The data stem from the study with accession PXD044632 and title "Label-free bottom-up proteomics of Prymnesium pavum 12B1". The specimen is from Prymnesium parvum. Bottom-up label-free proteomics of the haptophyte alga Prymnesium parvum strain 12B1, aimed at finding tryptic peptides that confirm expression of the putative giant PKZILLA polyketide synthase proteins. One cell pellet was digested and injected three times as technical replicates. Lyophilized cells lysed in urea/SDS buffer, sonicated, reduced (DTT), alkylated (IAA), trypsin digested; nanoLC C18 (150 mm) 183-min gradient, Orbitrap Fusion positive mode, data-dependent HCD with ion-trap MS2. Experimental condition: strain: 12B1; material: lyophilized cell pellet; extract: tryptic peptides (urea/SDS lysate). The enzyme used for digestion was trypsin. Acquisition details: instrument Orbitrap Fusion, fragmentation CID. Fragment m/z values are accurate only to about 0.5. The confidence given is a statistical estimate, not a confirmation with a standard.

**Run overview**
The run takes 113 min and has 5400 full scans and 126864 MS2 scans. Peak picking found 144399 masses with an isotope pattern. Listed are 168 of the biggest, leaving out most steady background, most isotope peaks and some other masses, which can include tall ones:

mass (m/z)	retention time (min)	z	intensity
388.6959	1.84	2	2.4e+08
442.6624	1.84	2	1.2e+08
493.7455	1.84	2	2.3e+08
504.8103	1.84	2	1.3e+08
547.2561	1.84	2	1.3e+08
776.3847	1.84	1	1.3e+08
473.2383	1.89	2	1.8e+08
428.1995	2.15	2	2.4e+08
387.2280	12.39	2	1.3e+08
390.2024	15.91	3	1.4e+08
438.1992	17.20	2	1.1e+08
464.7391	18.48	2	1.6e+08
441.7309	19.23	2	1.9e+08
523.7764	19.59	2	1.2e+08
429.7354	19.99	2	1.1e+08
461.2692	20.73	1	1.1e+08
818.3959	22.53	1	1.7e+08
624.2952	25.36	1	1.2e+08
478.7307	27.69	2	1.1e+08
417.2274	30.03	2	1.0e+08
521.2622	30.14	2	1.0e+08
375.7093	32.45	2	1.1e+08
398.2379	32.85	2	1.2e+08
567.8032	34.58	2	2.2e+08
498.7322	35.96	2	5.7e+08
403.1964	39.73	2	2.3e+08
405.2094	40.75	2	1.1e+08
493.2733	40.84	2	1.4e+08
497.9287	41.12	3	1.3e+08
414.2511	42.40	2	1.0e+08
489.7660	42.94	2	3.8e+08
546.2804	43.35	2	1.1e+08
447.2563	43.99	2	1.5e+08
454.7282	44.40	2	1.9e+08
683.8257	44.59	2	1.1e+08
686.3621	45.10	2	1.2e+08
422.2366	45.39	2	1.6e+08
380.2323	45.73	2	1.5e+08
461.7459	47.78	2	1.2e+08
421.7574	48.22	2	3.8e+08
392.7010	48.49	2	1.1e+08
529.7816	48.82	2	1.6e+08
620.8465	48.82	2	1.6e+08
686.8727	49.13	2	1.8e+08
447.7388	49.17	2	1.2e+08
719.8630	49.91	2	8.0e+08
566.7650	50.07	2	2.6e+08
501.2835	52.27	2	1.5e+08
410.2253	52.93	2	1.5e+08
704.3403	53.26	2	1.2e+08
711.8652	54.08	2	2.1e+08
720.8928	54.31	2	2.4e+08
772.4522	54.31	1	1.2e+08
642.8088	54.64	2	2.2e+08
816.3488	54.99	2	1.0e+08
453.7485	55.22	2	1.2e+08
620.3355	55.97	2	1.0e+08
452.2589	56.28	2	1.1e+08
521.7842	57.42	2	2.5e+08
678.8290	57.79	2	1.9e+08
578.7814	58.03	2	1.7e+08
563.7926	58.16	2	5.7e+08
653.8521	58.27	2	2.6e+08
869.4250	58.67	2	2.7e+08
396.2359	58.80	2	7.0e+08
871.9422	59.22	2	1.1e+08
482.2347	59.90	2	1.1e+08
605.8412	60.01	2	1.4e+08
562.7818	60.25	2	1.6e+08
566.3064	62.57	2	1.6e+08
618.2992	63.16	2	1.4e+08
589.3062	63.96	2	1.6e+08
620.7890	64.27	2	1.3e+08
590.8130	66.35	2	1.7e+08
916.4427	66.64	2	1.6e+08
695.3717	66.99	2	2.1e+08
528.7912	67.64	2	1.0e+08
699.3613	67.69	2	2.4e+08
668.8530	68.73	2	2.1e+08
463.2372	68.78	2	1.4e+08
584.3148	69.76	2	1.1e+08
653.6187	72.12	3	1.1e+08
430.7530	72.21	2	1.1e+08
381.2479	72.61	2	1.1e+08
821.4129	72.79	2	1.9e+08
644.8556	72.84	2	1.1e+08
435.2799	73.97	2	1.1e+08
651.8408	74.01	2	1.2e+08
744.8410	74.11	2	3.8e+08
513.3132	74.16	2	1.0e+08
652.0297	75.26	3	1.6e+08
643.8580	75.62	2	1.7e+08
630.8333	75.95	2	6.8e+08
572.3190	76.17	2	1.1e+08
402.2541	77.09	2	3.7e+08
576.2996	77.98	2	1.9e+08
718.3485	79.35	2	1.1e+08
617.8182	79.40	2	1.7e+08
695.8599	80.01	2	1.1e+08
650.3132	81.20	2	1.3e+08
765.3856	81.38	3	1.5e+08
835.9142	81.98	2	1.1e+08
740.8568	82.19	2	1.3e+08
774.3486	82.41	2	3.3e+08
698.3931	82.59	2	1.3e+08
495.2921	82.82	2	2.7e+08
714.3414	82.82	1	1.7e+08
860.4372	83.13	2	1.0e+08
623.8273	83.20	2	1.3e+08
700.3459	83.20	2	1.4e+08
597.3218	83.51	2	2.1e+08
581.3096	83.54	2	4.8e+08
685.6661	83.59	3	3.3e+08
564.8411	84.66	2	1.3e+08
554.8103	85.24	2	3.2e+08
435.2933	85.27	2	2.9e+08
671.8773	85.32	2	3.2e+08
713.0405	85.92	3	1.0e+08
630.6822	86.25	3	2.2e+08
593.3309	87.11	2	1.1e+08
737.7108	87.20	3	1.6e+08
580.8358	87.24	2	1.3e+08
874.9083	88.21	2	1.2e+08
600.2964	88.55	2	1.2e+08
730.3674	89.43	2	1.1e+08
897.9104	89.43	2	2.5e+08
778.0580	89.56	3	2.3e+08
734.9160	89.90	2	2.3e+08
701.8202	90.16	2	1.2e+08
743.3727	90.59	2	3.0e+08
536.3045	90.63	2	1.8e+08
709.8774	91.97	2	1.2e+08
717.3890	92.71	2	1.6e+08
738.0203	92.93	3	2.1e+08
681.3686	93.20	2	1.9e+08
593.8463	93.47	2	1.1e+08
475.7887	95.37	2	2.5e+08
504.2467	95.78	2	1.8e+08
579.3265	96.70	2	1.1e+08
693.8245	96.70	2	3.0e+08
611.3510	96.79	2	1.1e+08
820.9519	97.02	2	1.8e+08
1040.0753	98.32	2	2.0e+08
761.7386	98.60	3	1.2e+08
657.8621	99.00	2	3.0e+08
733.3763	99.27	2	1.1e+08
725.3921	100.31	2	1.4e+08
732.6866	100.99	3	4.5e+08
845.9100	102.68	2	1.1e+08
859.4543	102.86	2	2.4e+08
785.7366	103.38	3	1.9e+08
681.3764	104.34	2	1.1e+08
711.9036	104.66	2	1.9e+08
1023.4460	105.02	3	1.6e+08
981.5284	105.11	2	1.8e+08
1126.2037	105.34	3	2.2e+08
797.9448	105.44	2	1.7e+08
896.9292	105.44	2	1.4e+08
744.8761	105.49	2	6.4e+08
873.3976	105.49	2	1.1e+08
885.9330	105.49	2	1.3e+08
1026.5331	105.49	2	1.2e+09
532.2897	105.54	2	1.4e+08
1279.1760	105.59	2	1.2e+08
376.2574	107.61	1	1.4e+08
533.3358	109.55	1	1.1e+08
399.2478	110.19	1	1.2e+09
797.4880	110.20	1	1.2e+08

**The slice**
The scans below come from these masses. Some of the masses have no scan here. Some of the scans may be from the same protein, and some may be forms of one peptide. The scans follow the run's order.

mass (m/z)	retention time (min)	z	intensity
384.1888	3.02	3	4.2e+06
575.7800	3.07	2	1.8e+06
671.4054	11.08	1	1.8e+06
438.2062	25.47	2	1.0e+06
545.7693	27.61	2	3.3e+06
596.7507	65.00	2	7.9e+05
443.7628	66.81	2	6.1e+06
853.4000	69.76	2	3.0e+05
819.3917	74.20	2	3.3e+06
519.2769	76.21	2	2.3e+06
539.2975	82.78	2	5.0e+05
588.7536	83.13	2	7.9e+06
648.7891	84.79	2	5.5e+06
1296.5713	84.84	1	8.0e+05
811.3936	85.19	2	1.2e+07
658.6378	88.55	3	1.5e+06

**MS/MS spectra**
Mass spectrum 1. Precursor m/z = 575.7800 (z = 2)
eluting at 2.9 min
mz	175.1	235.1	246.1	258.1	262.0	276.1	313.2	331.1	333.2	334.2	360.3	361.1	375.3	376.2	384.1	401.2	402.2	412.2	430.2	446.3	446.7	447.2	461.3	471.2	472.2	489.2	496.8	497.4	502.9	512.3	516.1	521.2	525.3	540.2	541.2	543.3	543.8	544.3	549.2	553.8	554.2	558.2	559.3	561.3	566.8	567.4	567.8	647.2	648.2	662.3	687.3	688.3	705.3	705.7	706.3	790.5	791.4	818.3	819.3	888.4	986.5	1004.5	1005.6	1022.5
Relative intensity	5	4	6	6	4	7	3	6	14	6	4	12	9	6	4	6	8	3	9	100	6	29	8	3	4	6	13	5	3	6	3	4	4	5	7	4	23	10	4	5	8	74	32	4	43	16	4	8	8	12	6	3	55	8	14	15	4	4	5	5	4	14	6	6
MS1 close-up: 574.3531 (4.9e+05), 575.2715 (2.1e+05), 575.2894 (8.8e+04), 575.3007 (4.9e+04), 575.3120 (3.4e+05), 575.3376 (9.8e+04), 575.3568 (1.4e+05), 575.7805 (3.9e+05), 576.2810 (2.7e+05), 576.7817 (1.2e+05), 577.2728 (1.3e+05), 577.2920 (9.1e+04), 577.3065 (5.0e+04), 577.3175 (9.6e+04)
Fragment matches: 276.1 is y_2 +EK | 333.2 is y_3 +G | 446.3 is y_4 +I | 561.3 is y_5 +D | 662.3 is y_6 +T | 790.5 is y_7 +K | 496.8 is y_9²⁺ +SD | 525.3 is y_10²⁺ +G | 246.1 is b_3 +TGS | 361.1 is b_4 +D | 489.2 is b_5 +K | 705.3 is b_7 +TD | 1004.5 is b_10 +IGE | 258.1 is y_2-H2O | 543.3 is y_5-H2O | 544.3 is y_5-NH3 | 888.4 is y_8-NH3 | 471.2 is b_5-H2O | 472.2 is b_5-NH3 | 687.3 is b_7-H2O | 986.5 is b_10-H2O | 461.3 is a_5 | 566.8 is parent-H2O²⁺ | 791.4 is y_7 iso1 | 1005.6 is b_10 iso1
Possible sequences:
* TGSDKTDIGEK (99%)
Source protein: 14-3-3 domain-containing protein (AB1Y20_000121, A0AB34K6X7)

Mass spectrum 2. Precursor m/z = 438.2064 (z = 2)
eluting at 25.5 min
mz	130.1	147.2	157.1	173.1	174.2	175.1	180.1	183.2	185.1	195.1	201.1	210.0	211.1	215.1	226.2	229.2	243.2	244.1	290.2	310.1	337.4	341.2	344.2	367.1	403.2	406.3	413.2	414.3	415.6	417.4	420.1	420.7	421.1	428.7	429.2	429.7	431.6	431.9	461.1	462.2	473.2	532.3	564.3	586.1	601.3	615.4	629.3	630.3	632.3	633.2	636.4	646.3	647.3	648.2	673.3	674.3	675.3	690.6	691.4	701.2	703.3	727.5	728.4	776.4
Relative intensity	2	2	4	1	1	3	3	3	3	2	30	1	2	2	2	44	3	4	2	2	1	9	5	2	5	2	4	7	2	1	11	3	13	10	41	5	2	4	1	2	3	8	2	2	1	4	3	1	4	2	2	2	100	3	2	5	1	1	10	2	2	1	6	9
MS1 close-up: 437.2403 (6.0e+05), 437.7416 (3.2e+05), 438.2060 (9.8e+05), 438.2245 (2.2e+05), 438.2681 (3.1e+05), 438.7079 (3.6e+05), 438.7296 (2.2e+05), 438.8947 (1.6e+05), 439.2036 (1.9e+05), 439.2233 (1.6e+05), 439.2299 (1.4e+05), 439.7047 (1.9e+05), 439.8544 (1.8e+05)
Fragment matches: 175.1 is y_1 +R | 290.2 is y_2 +D | 403.2 is y_3 +L | 532.3 is y_4 +E | 647.3 is y_5 +D | 776.4 is y_6 +E | 229.2 is b_2 +VE | 344.2 is b_3 +D | 473.2 is b_4 +E | 157.1 is y_1-H2O | 629.3 is y_5-H2O | 201.1 is a_2 | 429.2 is parent-H2O²⁺ | 648.2 is y_5 iso1
Possible sequences:
* VEDELDR (99%)
Source protein: 14-3-3 domain-containing protein (AB1Y20_000121, A0AB34K6X7)

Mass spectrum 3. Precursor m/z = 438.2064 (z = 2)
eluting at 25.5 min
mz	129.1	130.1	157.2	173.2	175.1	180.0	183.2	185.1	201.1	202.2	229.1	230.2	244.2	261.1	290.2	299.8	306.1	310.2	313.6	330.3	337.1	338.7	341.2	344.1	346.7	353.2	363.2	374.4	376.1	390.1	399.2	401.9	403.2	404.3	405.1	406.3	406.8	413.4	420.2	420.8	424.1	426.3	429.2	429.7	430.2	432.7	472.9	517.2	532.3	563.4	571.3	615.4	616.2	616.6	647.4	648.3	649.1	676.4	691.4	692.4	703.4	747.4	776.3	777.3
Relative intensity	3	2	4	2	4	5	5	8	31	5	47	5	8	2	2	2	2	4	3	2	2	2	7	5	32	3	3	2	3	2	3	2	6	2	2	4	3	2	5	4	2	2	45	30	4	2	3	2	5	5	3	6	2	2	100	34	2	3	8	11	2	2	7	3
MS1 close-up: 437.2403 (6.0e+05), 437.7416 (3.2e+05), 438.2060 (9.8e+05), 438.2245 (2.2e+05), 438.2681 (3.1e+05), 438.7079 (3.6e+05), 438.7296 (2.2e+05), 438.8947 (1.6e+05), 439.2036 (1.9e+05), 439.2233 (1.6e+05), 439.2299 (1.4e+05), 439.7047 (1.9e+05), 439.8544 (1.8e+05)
Same precursor as scan 2 and at about the same time. Shared peaks include scan 2's b_2, b_3, y_1, y_2, y_3, y_4, y_5 and y_6.
Fragment matches: 175.1 is y_1 +R | 290.2 is y_2 +D | 403.2 is y_3 +L | 532.3 is y_4 +E | 647.4 is y_5 +D | 776.3 is y_6 +E | 229.1 is b_2 +VE | 344.1 is b_3 +D | 201.1 is a_2 | 429.2 is parent-H2O²⁺ | 404.3 is y_3 iso1 | 648.3 is y_5 iso1 | 777.3 is y_6 iso1
Possible sequences:
* VEDELDR (99%)
Source protein: 14-3-3 domain-containing protein (AB1Y20_000121, A0AB34K6X7)

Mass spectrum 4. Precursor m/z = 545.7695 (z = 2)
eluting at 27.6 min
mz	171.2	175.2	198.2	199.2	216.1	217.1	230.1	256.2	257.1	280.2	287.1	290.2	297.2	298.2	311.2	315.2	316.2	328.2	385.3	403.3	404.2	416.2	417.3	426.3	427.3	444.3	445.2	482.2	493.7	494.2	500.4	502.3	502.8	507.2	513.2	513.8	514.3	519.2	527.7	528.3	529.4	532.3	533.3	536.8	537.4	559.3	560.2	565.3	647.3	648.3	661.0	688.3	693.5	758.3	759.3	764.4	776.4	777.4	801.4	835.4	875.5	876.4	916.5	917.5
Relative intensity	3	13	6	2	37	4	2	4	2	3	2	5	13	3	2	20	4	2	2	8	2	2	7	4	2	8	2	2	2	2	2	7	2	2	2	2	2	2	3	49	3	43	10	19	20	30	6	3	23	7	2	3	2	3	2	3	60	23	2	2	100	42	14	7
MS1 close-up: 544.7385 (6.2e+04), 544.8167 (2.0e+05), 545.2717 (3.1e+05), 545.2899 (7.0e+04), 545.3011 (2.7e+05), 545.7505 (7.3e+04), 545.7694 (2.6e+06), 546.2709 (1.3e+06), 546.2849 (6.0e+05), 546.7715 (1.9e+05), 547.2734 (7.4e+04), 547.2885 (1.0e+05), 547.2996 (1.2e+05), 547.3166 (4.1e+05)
Relative to scan 2, the neutral mass is about 215.13 Da heavier. The peaks in common include that scan's y_1, y_2, y_3, y_4, y_5 and y_6. Shifted by that mass: scan 2's b_2 to 444.3 (b_4 here), b_3 to 559.3 (b_5 here), b_4 to 688.3 (b_6 here).
Fragment matches: 175.2 is y_1 +R | 290.2 is y_2 +D | 403.3 is y_3 +L | 532.3 is y_4 +E | 647.3 is y_5 +D | 776.4 is y_6 +E | 875.5 is y_7 +V | 502.3 is y_8²⁺ +K | 216.1 is b_2 +SK | 315.2 is b_3 +V | 444.3 is b_4 +E | 559.3 is b_5 +D | 688.3 is b_6 +E | 801.4 is b_7 +L | 916.5 is b_8 +D | 514.3 is y_4-H2O | 758.3 is y_6-H2O | 198.2 is b_2-H2O | 297.2 is b_3-H2O | 426.3 is b_4-H2O | 536.8 is parent-H2O²⁺ | 404.2 is y_3 iso1 | 445.2 is b_4 iso1 | 533.3 is y_4 iso1 | 560.2 is b_5 iso1 | 648.3 is y_5 iso1 | 777.4 is y_6 iso1 | 876.4 is y_7 iso1 | 917.5 is b_8 iso1
Possible sequences:
* SKVEDELDR (99%)
Source protein: 14-3-3 domain-containing protein (AB1Y20_000121, A0AB34K6X7)

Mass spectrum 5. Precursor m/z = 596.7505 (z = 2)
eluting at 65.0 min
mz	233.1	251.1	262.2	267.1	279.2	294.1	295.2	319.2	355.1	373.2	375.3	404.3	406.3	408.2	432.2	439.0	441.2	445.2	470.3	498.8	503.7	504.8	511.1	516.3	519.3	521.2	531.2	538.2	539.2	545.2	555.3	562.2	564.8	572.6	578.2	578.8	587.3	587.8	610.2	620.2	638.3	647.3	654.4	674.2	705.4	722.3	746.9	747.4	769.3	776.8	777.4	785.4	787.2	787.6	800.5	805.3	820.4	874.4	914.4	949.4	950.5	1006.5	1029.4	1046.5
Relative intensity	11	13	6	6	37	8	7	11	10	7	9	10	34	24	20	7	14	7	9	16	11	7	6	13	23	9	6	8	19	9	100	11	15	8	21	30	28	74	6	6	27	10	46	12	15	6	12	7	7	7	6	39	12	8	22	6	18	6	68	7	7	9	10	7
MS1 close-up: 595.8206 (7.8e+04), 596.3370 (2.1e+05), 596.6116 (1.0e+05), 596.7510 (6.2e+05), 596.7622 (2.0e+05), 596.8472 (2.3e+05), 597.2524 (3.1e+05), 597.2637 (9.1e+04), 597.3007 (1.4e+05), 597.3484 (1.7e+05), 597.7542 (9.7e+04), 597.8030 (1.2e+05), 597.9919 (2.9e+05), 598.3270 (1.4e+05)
Fragment matches: 294.1 is y_2 +M(+15.99)K | 441.2 is y_3 +F | 555.3 is y_4 +N | 654.4 is y_5 +V | 785.4 is y_6 +M | 914.4 is y_7 +E | 279.2 is b_2 +YD | 408.2 is b_3 +E | 539.2 is b_4 +M | 638.3 is b_5 +V | 1046.5 is b_8 +NFM(+15.99) | 538.2 is y_4-NH3 | 521.2 is b_4-H2O | 620.2 is b_5-H2O | 251.1 is a_2 | 511.1 is a_4 | 610.2 is a_5 | 1029.4 is y_8 or b_8-NH3 | 587.8 is parent-H2O²⁺
Possible sequences:
* YDEMVNFM(+15.99)K (99%)
Source protein: 14-3-3 domain-containing protein (AB1Y20_000121, A0AB34K6X7)

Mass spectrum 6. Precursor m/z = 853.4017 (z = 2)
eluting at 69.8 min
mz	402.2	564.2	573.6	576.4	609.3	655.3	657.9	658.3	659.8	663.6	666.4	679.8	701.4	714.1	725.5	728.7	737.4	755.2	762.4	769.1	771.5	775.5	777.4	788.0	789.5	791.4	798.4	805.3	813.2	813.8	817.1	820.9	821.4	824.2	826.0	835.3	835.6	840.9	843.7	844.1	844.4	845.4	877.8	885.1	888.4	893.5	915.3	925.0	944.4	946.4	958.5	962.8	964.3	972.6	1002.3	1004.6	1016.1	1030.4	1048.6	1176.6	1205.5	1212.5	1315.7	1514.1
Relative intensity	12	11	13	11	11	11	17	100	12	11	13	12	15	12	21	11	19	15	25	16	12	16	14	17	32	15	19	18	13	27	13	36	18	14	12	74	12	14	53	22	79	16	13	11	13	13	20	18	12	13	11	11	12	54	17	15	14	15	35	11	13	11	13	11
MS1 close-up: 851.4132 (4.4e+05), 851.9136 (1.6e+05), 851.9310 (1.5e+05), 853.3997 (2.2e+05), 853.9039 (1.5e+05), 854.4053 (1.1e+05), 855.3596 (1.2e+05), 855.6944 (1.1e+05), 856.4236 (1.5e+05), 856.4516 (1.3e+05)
Fragment matches: 658.3 is y_6 | 843.7 is y_8 +GQ | 972.6 is y_9 +E | 775.5 is y_14²⁺ | 1048.6 is b_10 | 1315.7 is y_12 or b_13 | 844.4 is parent-H2O²⁺
Possible sequences:
* GVYADDIEGQPGLESR (70%)
Source protein: CSC1/OSCA1-like 7TM region domain-containing protein (AB1Y20_011832, A0AB34IL35), if the peptide is right

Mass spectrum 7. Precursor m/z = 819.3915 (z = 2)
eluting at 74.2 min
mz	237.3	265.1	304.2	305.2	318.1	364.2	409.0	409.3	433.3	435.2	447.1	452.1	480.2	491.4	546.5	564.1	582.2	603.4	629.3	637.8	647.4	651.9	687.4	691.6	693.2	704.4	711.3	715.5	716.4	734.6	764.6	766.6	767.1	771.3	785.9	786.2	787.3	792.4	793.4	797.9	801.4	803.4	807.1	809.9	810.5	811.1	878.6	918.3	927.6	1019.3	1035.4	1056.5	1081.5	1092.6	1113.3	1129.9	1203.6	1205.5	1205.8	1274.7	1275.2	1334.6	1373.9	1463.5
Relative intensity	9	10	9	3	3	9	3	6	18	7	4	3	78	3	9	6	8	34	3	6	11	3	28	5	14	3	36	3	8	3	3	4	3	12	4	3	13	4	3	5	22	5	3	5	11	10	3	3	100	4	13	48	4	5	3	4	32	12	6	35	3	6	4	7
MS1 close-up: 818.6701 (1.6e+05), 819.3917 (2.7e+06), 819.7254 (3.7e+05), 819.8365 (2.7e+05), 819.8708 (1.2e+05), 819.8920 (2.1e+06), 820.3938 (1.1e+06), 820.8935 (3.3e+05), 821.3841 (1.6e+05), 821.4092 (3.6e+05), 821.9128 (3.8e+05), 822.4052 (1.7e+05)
Fragment matches: 304.2 is y_2 +ER | 433.3 is y_3 +E | 546.5 is y_4 +L | 603.4 is y_5 +G | 716.4 is y_6 +L | 927.6 is y_8 +PN | 1056.5 is y_9 +E | 1203.6 is y_10 +M(+15.99) | 1274.7 is y_11 +A | 637.8 is y_11²⁺ | 687.4 is y_12²⁺ +V | 265.1 is b_2 +TY | 364.2 is b_3 +V | 435.2 is b_4 +A | 582.2 is b_5 +M(+15.99) | 711.3 is b_6 +E | 1035.4 is b_9 +PNL | 1092.6 is b_10 +G | 1205.5 is b_11 +L | 1334.6 is b_12 +E | 564.1 is b_5-H2O | 693.2 is b_6-H2O | 237.3 is a_2 | 810.5 is parent-H2O²⁺
Possible sequences:
* TYVAM(+15.99)EPNLGLEER (99%)
Source protein: 14-3-3 domain-containing protein (AB1Y20_000121, A0AB34K6X7)

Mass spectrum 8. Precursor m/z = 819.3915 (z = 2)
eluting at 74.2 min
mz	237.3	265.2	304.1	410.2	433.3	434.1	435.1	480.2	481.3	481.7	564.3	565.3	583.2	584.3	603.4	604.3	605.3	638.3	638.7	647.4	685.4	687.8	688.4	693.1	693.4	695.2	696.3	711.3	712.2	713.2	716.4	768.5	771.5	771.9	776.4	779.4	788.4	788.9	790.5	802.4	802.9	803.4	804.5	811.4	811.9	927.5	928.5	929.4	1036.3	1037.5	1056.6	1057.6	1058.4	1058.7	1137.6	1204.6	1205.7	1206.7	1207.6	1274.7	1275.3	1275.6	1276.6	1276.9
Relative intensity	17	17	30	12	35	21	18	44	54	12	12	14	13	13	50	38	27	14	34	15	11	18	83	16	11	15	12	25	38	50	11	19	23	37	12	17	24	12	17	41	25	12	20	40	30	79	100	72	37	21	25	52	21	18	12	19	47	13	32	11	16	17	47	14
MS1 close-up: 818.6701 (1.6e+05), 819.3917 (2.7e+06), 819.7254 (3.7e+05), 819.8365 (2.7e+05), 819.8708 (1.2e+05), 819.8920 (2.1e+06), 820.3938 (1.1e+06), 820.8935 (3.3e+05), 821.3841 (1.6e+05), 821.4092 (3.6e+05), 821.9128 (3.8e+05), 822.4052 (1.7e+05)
The same precursor as scan 7 and at about the same time. Shared peaks include scan 7's b_11, y_2, y_3, y_5, y_6, y_8, y_9 and y_11.
Fragment matches: 304.1 is y_2 +ER | 433.3 is y_3 +E | 603.4 is y_5 +GL | 716.4 is y_6 +L | 927.5 is y_8 +PN | 1056.6 is y_9 +E | 1274.7 is y_11 +AM(+15.99) | 265.2 is b_2 +TY | 711.3 is b_6 | 1205.7 is b_11 | 564.3 is b_5-H2O | 693.4 is b_6-H2O | 790.5 is b_7-H2O | 237.3 is a_2 | 1206.7 is b_11 iso1
Possible sequences:
* TYVAM(+15.99)EPNLGLEER (99%)
Source protein: 14-3-3 domain-containing protein (AB1Y20_000121, A0AB34K6X7)

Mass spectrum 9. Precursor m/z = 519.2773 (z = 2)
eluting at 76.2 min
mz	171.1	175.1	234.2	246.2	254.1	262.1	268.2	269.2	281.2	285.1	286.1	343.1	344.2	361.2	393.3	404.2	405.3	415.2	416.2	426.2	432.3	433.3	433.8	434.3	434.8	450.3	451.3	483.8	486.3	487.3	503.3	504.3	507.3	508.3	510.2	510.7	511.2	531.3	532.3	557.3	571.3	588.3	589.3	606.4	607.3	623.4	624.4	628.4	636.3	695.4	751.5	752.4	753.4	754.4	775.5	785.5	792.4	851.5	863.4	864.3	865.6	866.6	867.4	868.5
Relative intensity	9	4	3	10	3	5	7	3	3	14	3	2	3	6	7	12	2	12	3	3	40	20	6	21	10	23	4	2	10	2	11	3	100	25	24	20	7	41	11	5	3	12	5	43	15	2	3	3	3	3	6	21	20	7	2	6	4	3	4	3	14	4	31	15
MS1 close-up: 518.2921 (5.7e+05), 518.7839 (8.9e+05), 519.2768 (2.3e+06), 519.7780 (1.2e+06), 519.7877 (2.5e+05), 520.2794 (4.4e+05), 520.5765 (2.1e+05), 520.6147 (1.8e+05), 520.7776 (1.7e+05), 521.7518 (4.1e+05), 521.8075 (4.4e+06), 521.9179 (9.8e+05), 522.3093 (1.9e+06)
Fragment matches: 175.1 is y_1 +R | 246.2 is y_2 +A | 393.3 is y_3 +F | 450.3 is y_4 +G | 507.3 is y_5 +G | 254.1 is y_5²⁺ | 606.4 is y_6 +V | 753.4 is y_7 +F | 867.4 is y_8 +N | 434.3 is y_8²⁺ | 483.8 is y_9²⁺ +V | 171.1 is b_2 +AV | 285.1 is b_3 +N | 531.3 is b_5 +FV | 588.3 is b_6 +G | 792.4 is b_8 +GF | 863.4 is b_9 +A | 268.2 is b_3-NH3 | 415.2 is b_4-NH3 | 571.3 is b_6-NH3 | 628.4 is b_7-NH3 | 775.5 is b_8-NH3 | 404.2 is a_4 | 503.3 is a_5 | 432.3 is b_4 or y_4-H2O | 510.2 is parent-H2O²⁺ | 416.2 is b_4-NH3 iso1 | 451.3 is y_4 iso1 | 508.3 is y_5 iso1 | 532.3 is b_5 iso1 | 607.3 is y_6 iso1 | 754.4 is y_7 iso1 | 868.5 is y_8 iso1
Possible sequences:
* AVNFVGGFAR (99%)
Source protein: DUF2470 domain-containing protein (AB1Y20_016352, A0AB34IDR1)

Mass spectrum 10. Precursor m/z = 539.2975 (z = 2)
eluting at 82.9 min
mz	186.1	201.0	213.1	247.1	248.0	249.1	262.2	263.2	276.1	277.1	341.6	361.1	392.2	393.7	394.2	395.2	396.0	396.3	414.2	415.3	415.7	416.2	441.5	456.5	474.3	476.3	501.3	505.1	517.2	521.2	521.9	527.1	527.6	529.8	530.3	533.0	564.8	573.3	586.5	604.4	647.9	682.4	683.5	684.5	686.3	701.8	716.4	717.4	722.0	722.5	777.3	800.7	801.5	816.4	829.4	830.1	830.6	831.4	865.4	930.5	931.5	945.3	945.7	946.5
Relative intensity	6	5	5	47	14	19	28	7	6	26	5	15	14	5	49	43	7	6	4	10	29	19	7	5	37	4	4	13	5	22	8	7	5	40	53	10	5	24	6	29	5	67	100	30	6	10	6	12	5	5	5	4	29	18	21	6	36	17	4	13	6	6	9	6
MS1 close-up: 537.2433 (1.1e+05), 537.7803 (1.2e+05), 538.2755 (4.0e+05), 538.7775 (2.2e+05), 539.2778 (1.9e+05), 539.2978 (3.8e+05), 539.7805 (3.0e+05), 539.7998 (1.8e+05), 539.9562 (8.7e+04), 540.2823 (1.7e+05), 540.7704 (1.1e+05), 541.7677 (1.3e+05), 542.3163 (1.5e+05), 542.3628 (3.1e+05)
Fragment matches: 262.2 is y_2 +SR | 361.1 is y_3 +V | 474.3 is y_4 +L | 573.3 is y_5 +V | 801.5 is y_7 +DL | 930.5 is y_8 +E | 277.1 is b_2 +FE | 392.2 is b_3 +D | 505.1 is b_4 +L | 604.4 is b_5 +V | 717.4 is b_6 +L | 816.4 is b_7 +V | 249.1 is a_2 | 530.3 is parent-H2O²⁺ | 931.5 is y_8 iso1
Possible sequences:
* FEDLVLVSR (99%)
Source protein: Phytanoyl-CoA dioxygenase (AB1Y20_011167, A0AB34IMK7)

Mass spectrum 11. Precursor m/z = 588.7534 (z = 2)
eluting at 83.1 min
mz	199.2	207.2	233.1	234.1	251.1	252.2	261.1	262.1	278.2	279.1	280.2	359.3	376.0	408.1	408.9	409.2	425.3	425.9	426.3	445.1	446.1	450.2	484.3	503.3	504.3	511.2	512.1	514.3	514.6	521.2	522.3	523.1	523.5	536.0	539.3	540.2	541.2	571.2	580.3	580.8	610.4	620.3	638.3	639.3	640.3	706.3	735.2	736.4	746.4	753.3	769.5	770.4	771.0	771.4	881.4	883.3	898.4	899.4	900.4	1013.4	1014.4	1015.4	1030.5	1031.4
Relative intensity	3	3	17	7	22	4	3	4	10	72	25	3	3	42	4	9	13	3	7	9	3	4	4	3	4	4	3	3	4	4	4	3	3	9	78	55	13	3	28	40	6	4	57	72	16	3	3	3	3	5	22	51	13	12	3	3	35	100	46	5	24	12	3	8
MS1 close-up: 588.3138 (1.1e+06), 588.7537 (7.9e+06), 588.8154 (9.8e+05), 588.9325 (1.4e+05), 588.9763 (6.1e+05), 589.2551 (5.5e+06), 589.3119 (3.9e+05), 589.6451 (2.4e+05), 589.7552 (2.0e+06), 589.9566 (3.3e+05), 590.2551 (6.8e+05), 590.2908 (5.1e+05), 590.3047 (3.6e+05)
Compared with scan 5, this peptide measures about 15.99 Da lighter. Shared peaks include scan 5's b_2 and b_3. Moved by the same mass: scan 5's b_8 to 1030.5, y_2 to 278.2, y_3 to 425.3, y_6 to 769.5, y_7 to 898.4.
Fragment matches: 278.2 is y_2 +MK | 425.3 is y_3 +F | 769.5 is y_6 +MVN | 898.4 is y_7 +E | 279.1 is b_2 +YD | 408.1 is b_3 +E | 899.4 is b_7 | 1030.5 is b_8 +M | 521.2 is b_4-H2O | 620.3 is b_5-H2O | 735.2 is b_6-NH3 | 251.1 is a_2 | 539.3 is y_4 or b_4 | 638.3 is y_5 or b_5 | 900.4 is b_7 iso1
Possible sequences:
* YDEMVNFMK (99%)
Source protein: 14-3-3 domain-containing protein (AB1Y20_000121, A0AB34K6X7)

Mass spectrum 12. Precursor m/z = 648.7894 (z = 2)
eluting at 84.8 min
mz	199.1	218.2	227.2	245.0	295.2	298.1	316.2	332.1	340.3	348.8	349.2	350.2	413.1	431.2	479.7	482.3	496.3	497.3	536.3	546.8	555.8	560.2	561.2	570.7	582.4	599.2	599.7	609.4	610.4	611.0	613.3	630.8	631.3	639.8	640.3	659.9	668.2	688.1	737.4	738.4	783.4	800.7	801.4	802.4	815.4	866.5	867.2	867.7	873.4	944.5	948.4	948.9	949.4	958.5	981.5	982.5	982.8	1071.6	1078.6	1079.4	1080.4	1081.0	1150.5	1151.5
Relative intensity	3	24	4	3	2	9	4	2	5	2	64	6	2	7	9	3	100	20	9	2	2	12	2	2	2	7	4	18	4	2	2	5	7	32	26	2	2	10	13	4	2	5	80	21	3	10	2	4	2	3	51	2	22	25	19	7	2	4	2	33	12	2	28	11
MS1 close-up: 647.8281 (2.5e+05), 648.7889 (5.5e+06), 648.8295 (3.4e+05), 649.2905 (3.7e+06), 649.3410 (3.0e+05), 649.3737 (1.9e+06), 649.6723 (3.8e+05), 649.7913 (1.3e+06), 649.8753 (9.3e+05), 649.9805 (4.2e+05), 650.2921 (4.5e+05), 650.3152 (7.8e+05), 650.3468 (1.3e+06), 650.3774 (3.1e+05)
Fragment matches: 218.2 is y_2 +AK | 349.2 is y_3 +M | 496.3 is y_4 +F | 609.4 is y_5 +I | 737.4 is y_6 +Q | 866.5 is y_7 +E | 981.5 is y_8 +D | 555.8 is y_9²⁺ +E | 316.2 is b_3 +(+42.01)-GSE | 431.2 is b_4 +D | 560.2 is b_5 +E | 688.1 is b_6 +Q | 801.4 is b_7 +I | 948.4 is b_8 +F | 1079.4 is b_9 +M | 1150.5 is b_10 +A | 482.3 is y_8-H2O²⁺ | 298.1 is b_3-H2O | 413.1 is b_4-H2O | 639.8 is parent-H2O²⁺ | 350.2 is y_3 iso1 | 497.3 is y_4 iso1 | 561.2 is b_5 iso1 | 610.4 is y_5 iso1 | 738.4 is y_6 iso1 | 802.4 is b_7 iso1 | 982.5 is y_8 iso1 | 1080.4 is b_9 iso1 | 1151.5 is b_10 iso1
Possible sequences:
* (+42.01)-GSEDEQIFMAK (99%)
Source protein: 14-3-3 domain-containing protein (AB1Y20_000121, A0AB34K6X7)

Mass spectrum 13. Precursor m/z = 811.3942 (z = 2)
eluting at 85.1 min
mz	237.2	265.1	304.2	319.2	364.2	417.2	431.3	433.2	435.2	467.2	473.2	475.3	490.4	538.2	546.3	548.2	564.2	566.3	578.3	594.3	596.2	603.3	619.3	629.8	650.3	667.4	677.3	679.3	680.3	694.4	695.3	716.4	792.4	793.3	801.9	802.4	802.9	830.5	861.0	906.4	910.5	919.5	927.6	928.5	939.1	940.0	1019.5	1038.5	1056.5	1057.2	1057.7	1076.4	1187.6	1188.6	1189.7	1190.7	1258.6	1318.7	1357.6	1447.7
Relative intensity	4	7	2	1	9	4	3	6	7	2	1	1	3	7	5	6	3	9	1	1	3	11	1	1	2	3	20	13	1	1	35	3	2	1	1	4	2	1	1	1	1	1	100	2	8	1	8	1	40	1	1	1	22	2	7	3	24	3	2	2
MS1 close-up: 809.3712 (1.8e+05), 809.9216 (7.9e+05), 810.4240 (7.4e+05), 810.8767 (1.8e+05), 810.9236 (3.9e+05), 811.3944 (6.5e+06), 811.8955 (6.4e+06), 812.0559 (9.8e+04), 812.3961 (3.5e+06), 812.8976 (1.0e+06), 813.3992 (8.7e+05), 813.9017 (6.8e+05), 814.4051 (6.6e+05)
Against scan 7, this peptide measures about 15.99 Da lighter. Shared peaks include scan 7's b_4, y_2, y_3, y_4, y_5, y_6, y_8 and y_9. Moved by the same mass: scan 7's b_5 to 566.3, b_6 to 695.3, b_9 to 1019.5, b_11 to 1189.7, b_12 to 1318.7.
Fragment matches: 304.2 is y_2 +ER | 433.2 is y_3 +E | 546.3 is y_4 +L | 603.3 is y_5 +G | 716.4 is y_6 +L | 927.6 is y_8 +PN | 1056.5 is y_9 +E | 1187.6 is y_10 +M | 1258.6 is y_11 +A | 1357.6 is y_12 +V | 679.3 is y_12²⁺ | 265.1 is b_2 +TY | 364.2 is b_3 +V | 435.2 is b_4 +A | 566.3 is b_5 +M | 695.3 is b_6 +E | 792.4 is b_7 +P | 906.4 is b_8 +N | 1019.5 is b_9 +L | 1189.7 is b_11 +GL | 1318.7 is b_12 +E | 1447.7 is b_13 +E | 417.2 is b_4-H2O | 548.2 is b_5-H2O | 677.3 is b_6-H2O | 237.2 is a_2 | 538.2 is a_5 | 667.4 is a_6 | 802.4 is parent-H2O²⁺ | 928.5 is y_8 iso1 | 1188.6 is y_10 iso1 | 1190.7 is b_11 iso1
Possible sequences:
* TYVAMEPNLGLEER (99%)
Source protein: 14-3-3 domain-containing protein (AB1Y20_000121, A0AB34K6X7)

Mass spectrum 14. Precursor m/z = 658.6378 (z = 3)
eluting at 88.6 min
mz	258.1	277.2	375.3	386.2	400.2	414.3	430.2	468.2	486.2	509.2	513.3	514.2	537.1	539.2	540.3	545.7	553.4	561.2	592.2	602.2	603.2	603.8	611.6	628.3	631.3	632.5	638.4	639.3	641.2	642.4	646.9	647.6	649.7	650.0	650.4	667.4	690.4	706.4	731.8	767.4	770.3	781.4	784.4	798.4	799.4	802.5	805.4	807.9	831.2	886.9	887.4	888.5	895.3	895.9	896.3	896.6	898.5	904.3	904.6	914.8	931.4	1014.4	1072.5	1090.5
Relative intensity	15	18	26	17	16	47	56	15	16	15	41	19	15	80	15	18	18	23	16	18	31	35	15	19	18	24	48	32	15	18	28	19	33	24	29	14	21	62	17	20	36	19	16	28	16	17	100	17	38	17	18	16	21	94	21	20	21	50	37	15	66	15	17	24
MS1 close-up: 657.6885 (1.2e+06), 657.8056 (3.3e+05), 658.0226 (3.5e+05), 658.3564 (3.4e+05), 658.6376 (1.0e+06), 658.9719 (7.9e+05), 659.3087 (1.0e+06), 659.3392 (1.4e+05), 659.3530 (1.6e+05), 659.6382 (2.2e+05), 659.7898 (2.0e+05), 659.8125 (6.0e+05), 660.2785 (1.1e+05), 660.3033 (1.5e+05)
Fragment matches: 539.2 is y_4 | 638.4 is y_5 +V | 898.5 is y_7 +EM | 731.8 is y_11²⁺ | 831.2 is y_13²⁺ +QA | 895.9 is y_14²⁺ +E | 931.4 is y_15²⁺ +A | 513.3 is b_5 | 642.4 is b_6 +E | 798.4 is b_7 +R | 603.2 is b_10²⁺ +YDE | 914.8 is b_15²⁺ | 781.4 is b_7-NH3 | 514.2 is b_5 iso1 | 540.3 is y_4 iso1 | 799.4 is b_7 iso1
Possible sequences:
* LAEQAERYDEMVNFMK (99%)
Source protein: 14-3-3 domain-containing protein (AB1Y20_000121, A0AB34K6X7)

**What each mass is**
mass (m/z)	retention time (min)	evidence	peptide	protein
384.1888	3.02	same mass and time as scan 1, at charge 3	TGSDKTDIGEK	14-3-3 domain-containing protein (A0AB34K6X7)
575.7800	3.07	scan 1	TGSDKTDIGEK	14-3-3 domain-containing protein (A0AB34K6X7)
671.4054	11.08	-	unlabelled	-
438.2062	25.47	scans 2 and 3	VEDELDR	14-3-3 domain-containing protein (A0AB34K6X7)
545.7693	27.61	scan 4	SKVEDELDR	14-3-3 domain-containing protein (A0AB34K6X7)
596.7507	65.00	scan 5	YDEMVNFM(+15.99)K	14-3-3 domain-containing protein (A0AB34K6X7)
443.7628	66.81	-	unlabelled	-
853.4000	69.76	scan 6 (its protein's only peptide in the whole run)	GVYADDIEGQPGLESR (uncertain)	CSC1/OSCA1-like 7TM region domain-containing protein (A0AB34IL35), if the peptide is right (rests on one peptide)
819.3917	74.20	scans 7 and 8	TYVAM(+15.99)EPNLGLEER	14-3-3 domain-containing protein (A0AB34K6X7)
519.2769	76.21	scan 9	AVNFVGGFAR	DUF2470 domain-containing protein (A0AB34IDR1)
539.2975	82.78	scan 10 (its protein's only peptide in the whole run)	FEDLVLVSR	Phytanoyl-CoA dioxygenase (A0AB34IMK7) (rests on one peptide)
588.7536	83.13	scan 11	YDEMVNFMK	14-3-3 domain-containing protein (A0AB34K6X7)
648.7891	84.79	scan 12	(+42.01)-GSEDEQIFMAK	14-3-3 domain-containing protein (A0AB34K6X7)
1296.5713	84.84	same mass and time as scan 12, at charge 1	(+42.01)-GSEDEQIFMAK	14-3-3 domain-containing protein (A0AB34K6X7)
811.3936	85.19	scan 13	TYVAMEPNLGLEER	14-3-3 domain-containing protein (A0AB34K6X7)
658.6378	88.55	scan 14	LAEQAERYDEMVNFMK	14-3-3 domain-containing protein (A0AB34K6X7)

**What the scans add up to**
- Scans 1, 2, 3, 4, 5, 7, 8, 11, 12, 13 and 14: 7 peptides of 14-3-3 domain-containing protein (AB1Y20_000121, A0AB34K6X7). These scans cover residues 2-42, 87-95 and 140-150 of its 241 residues.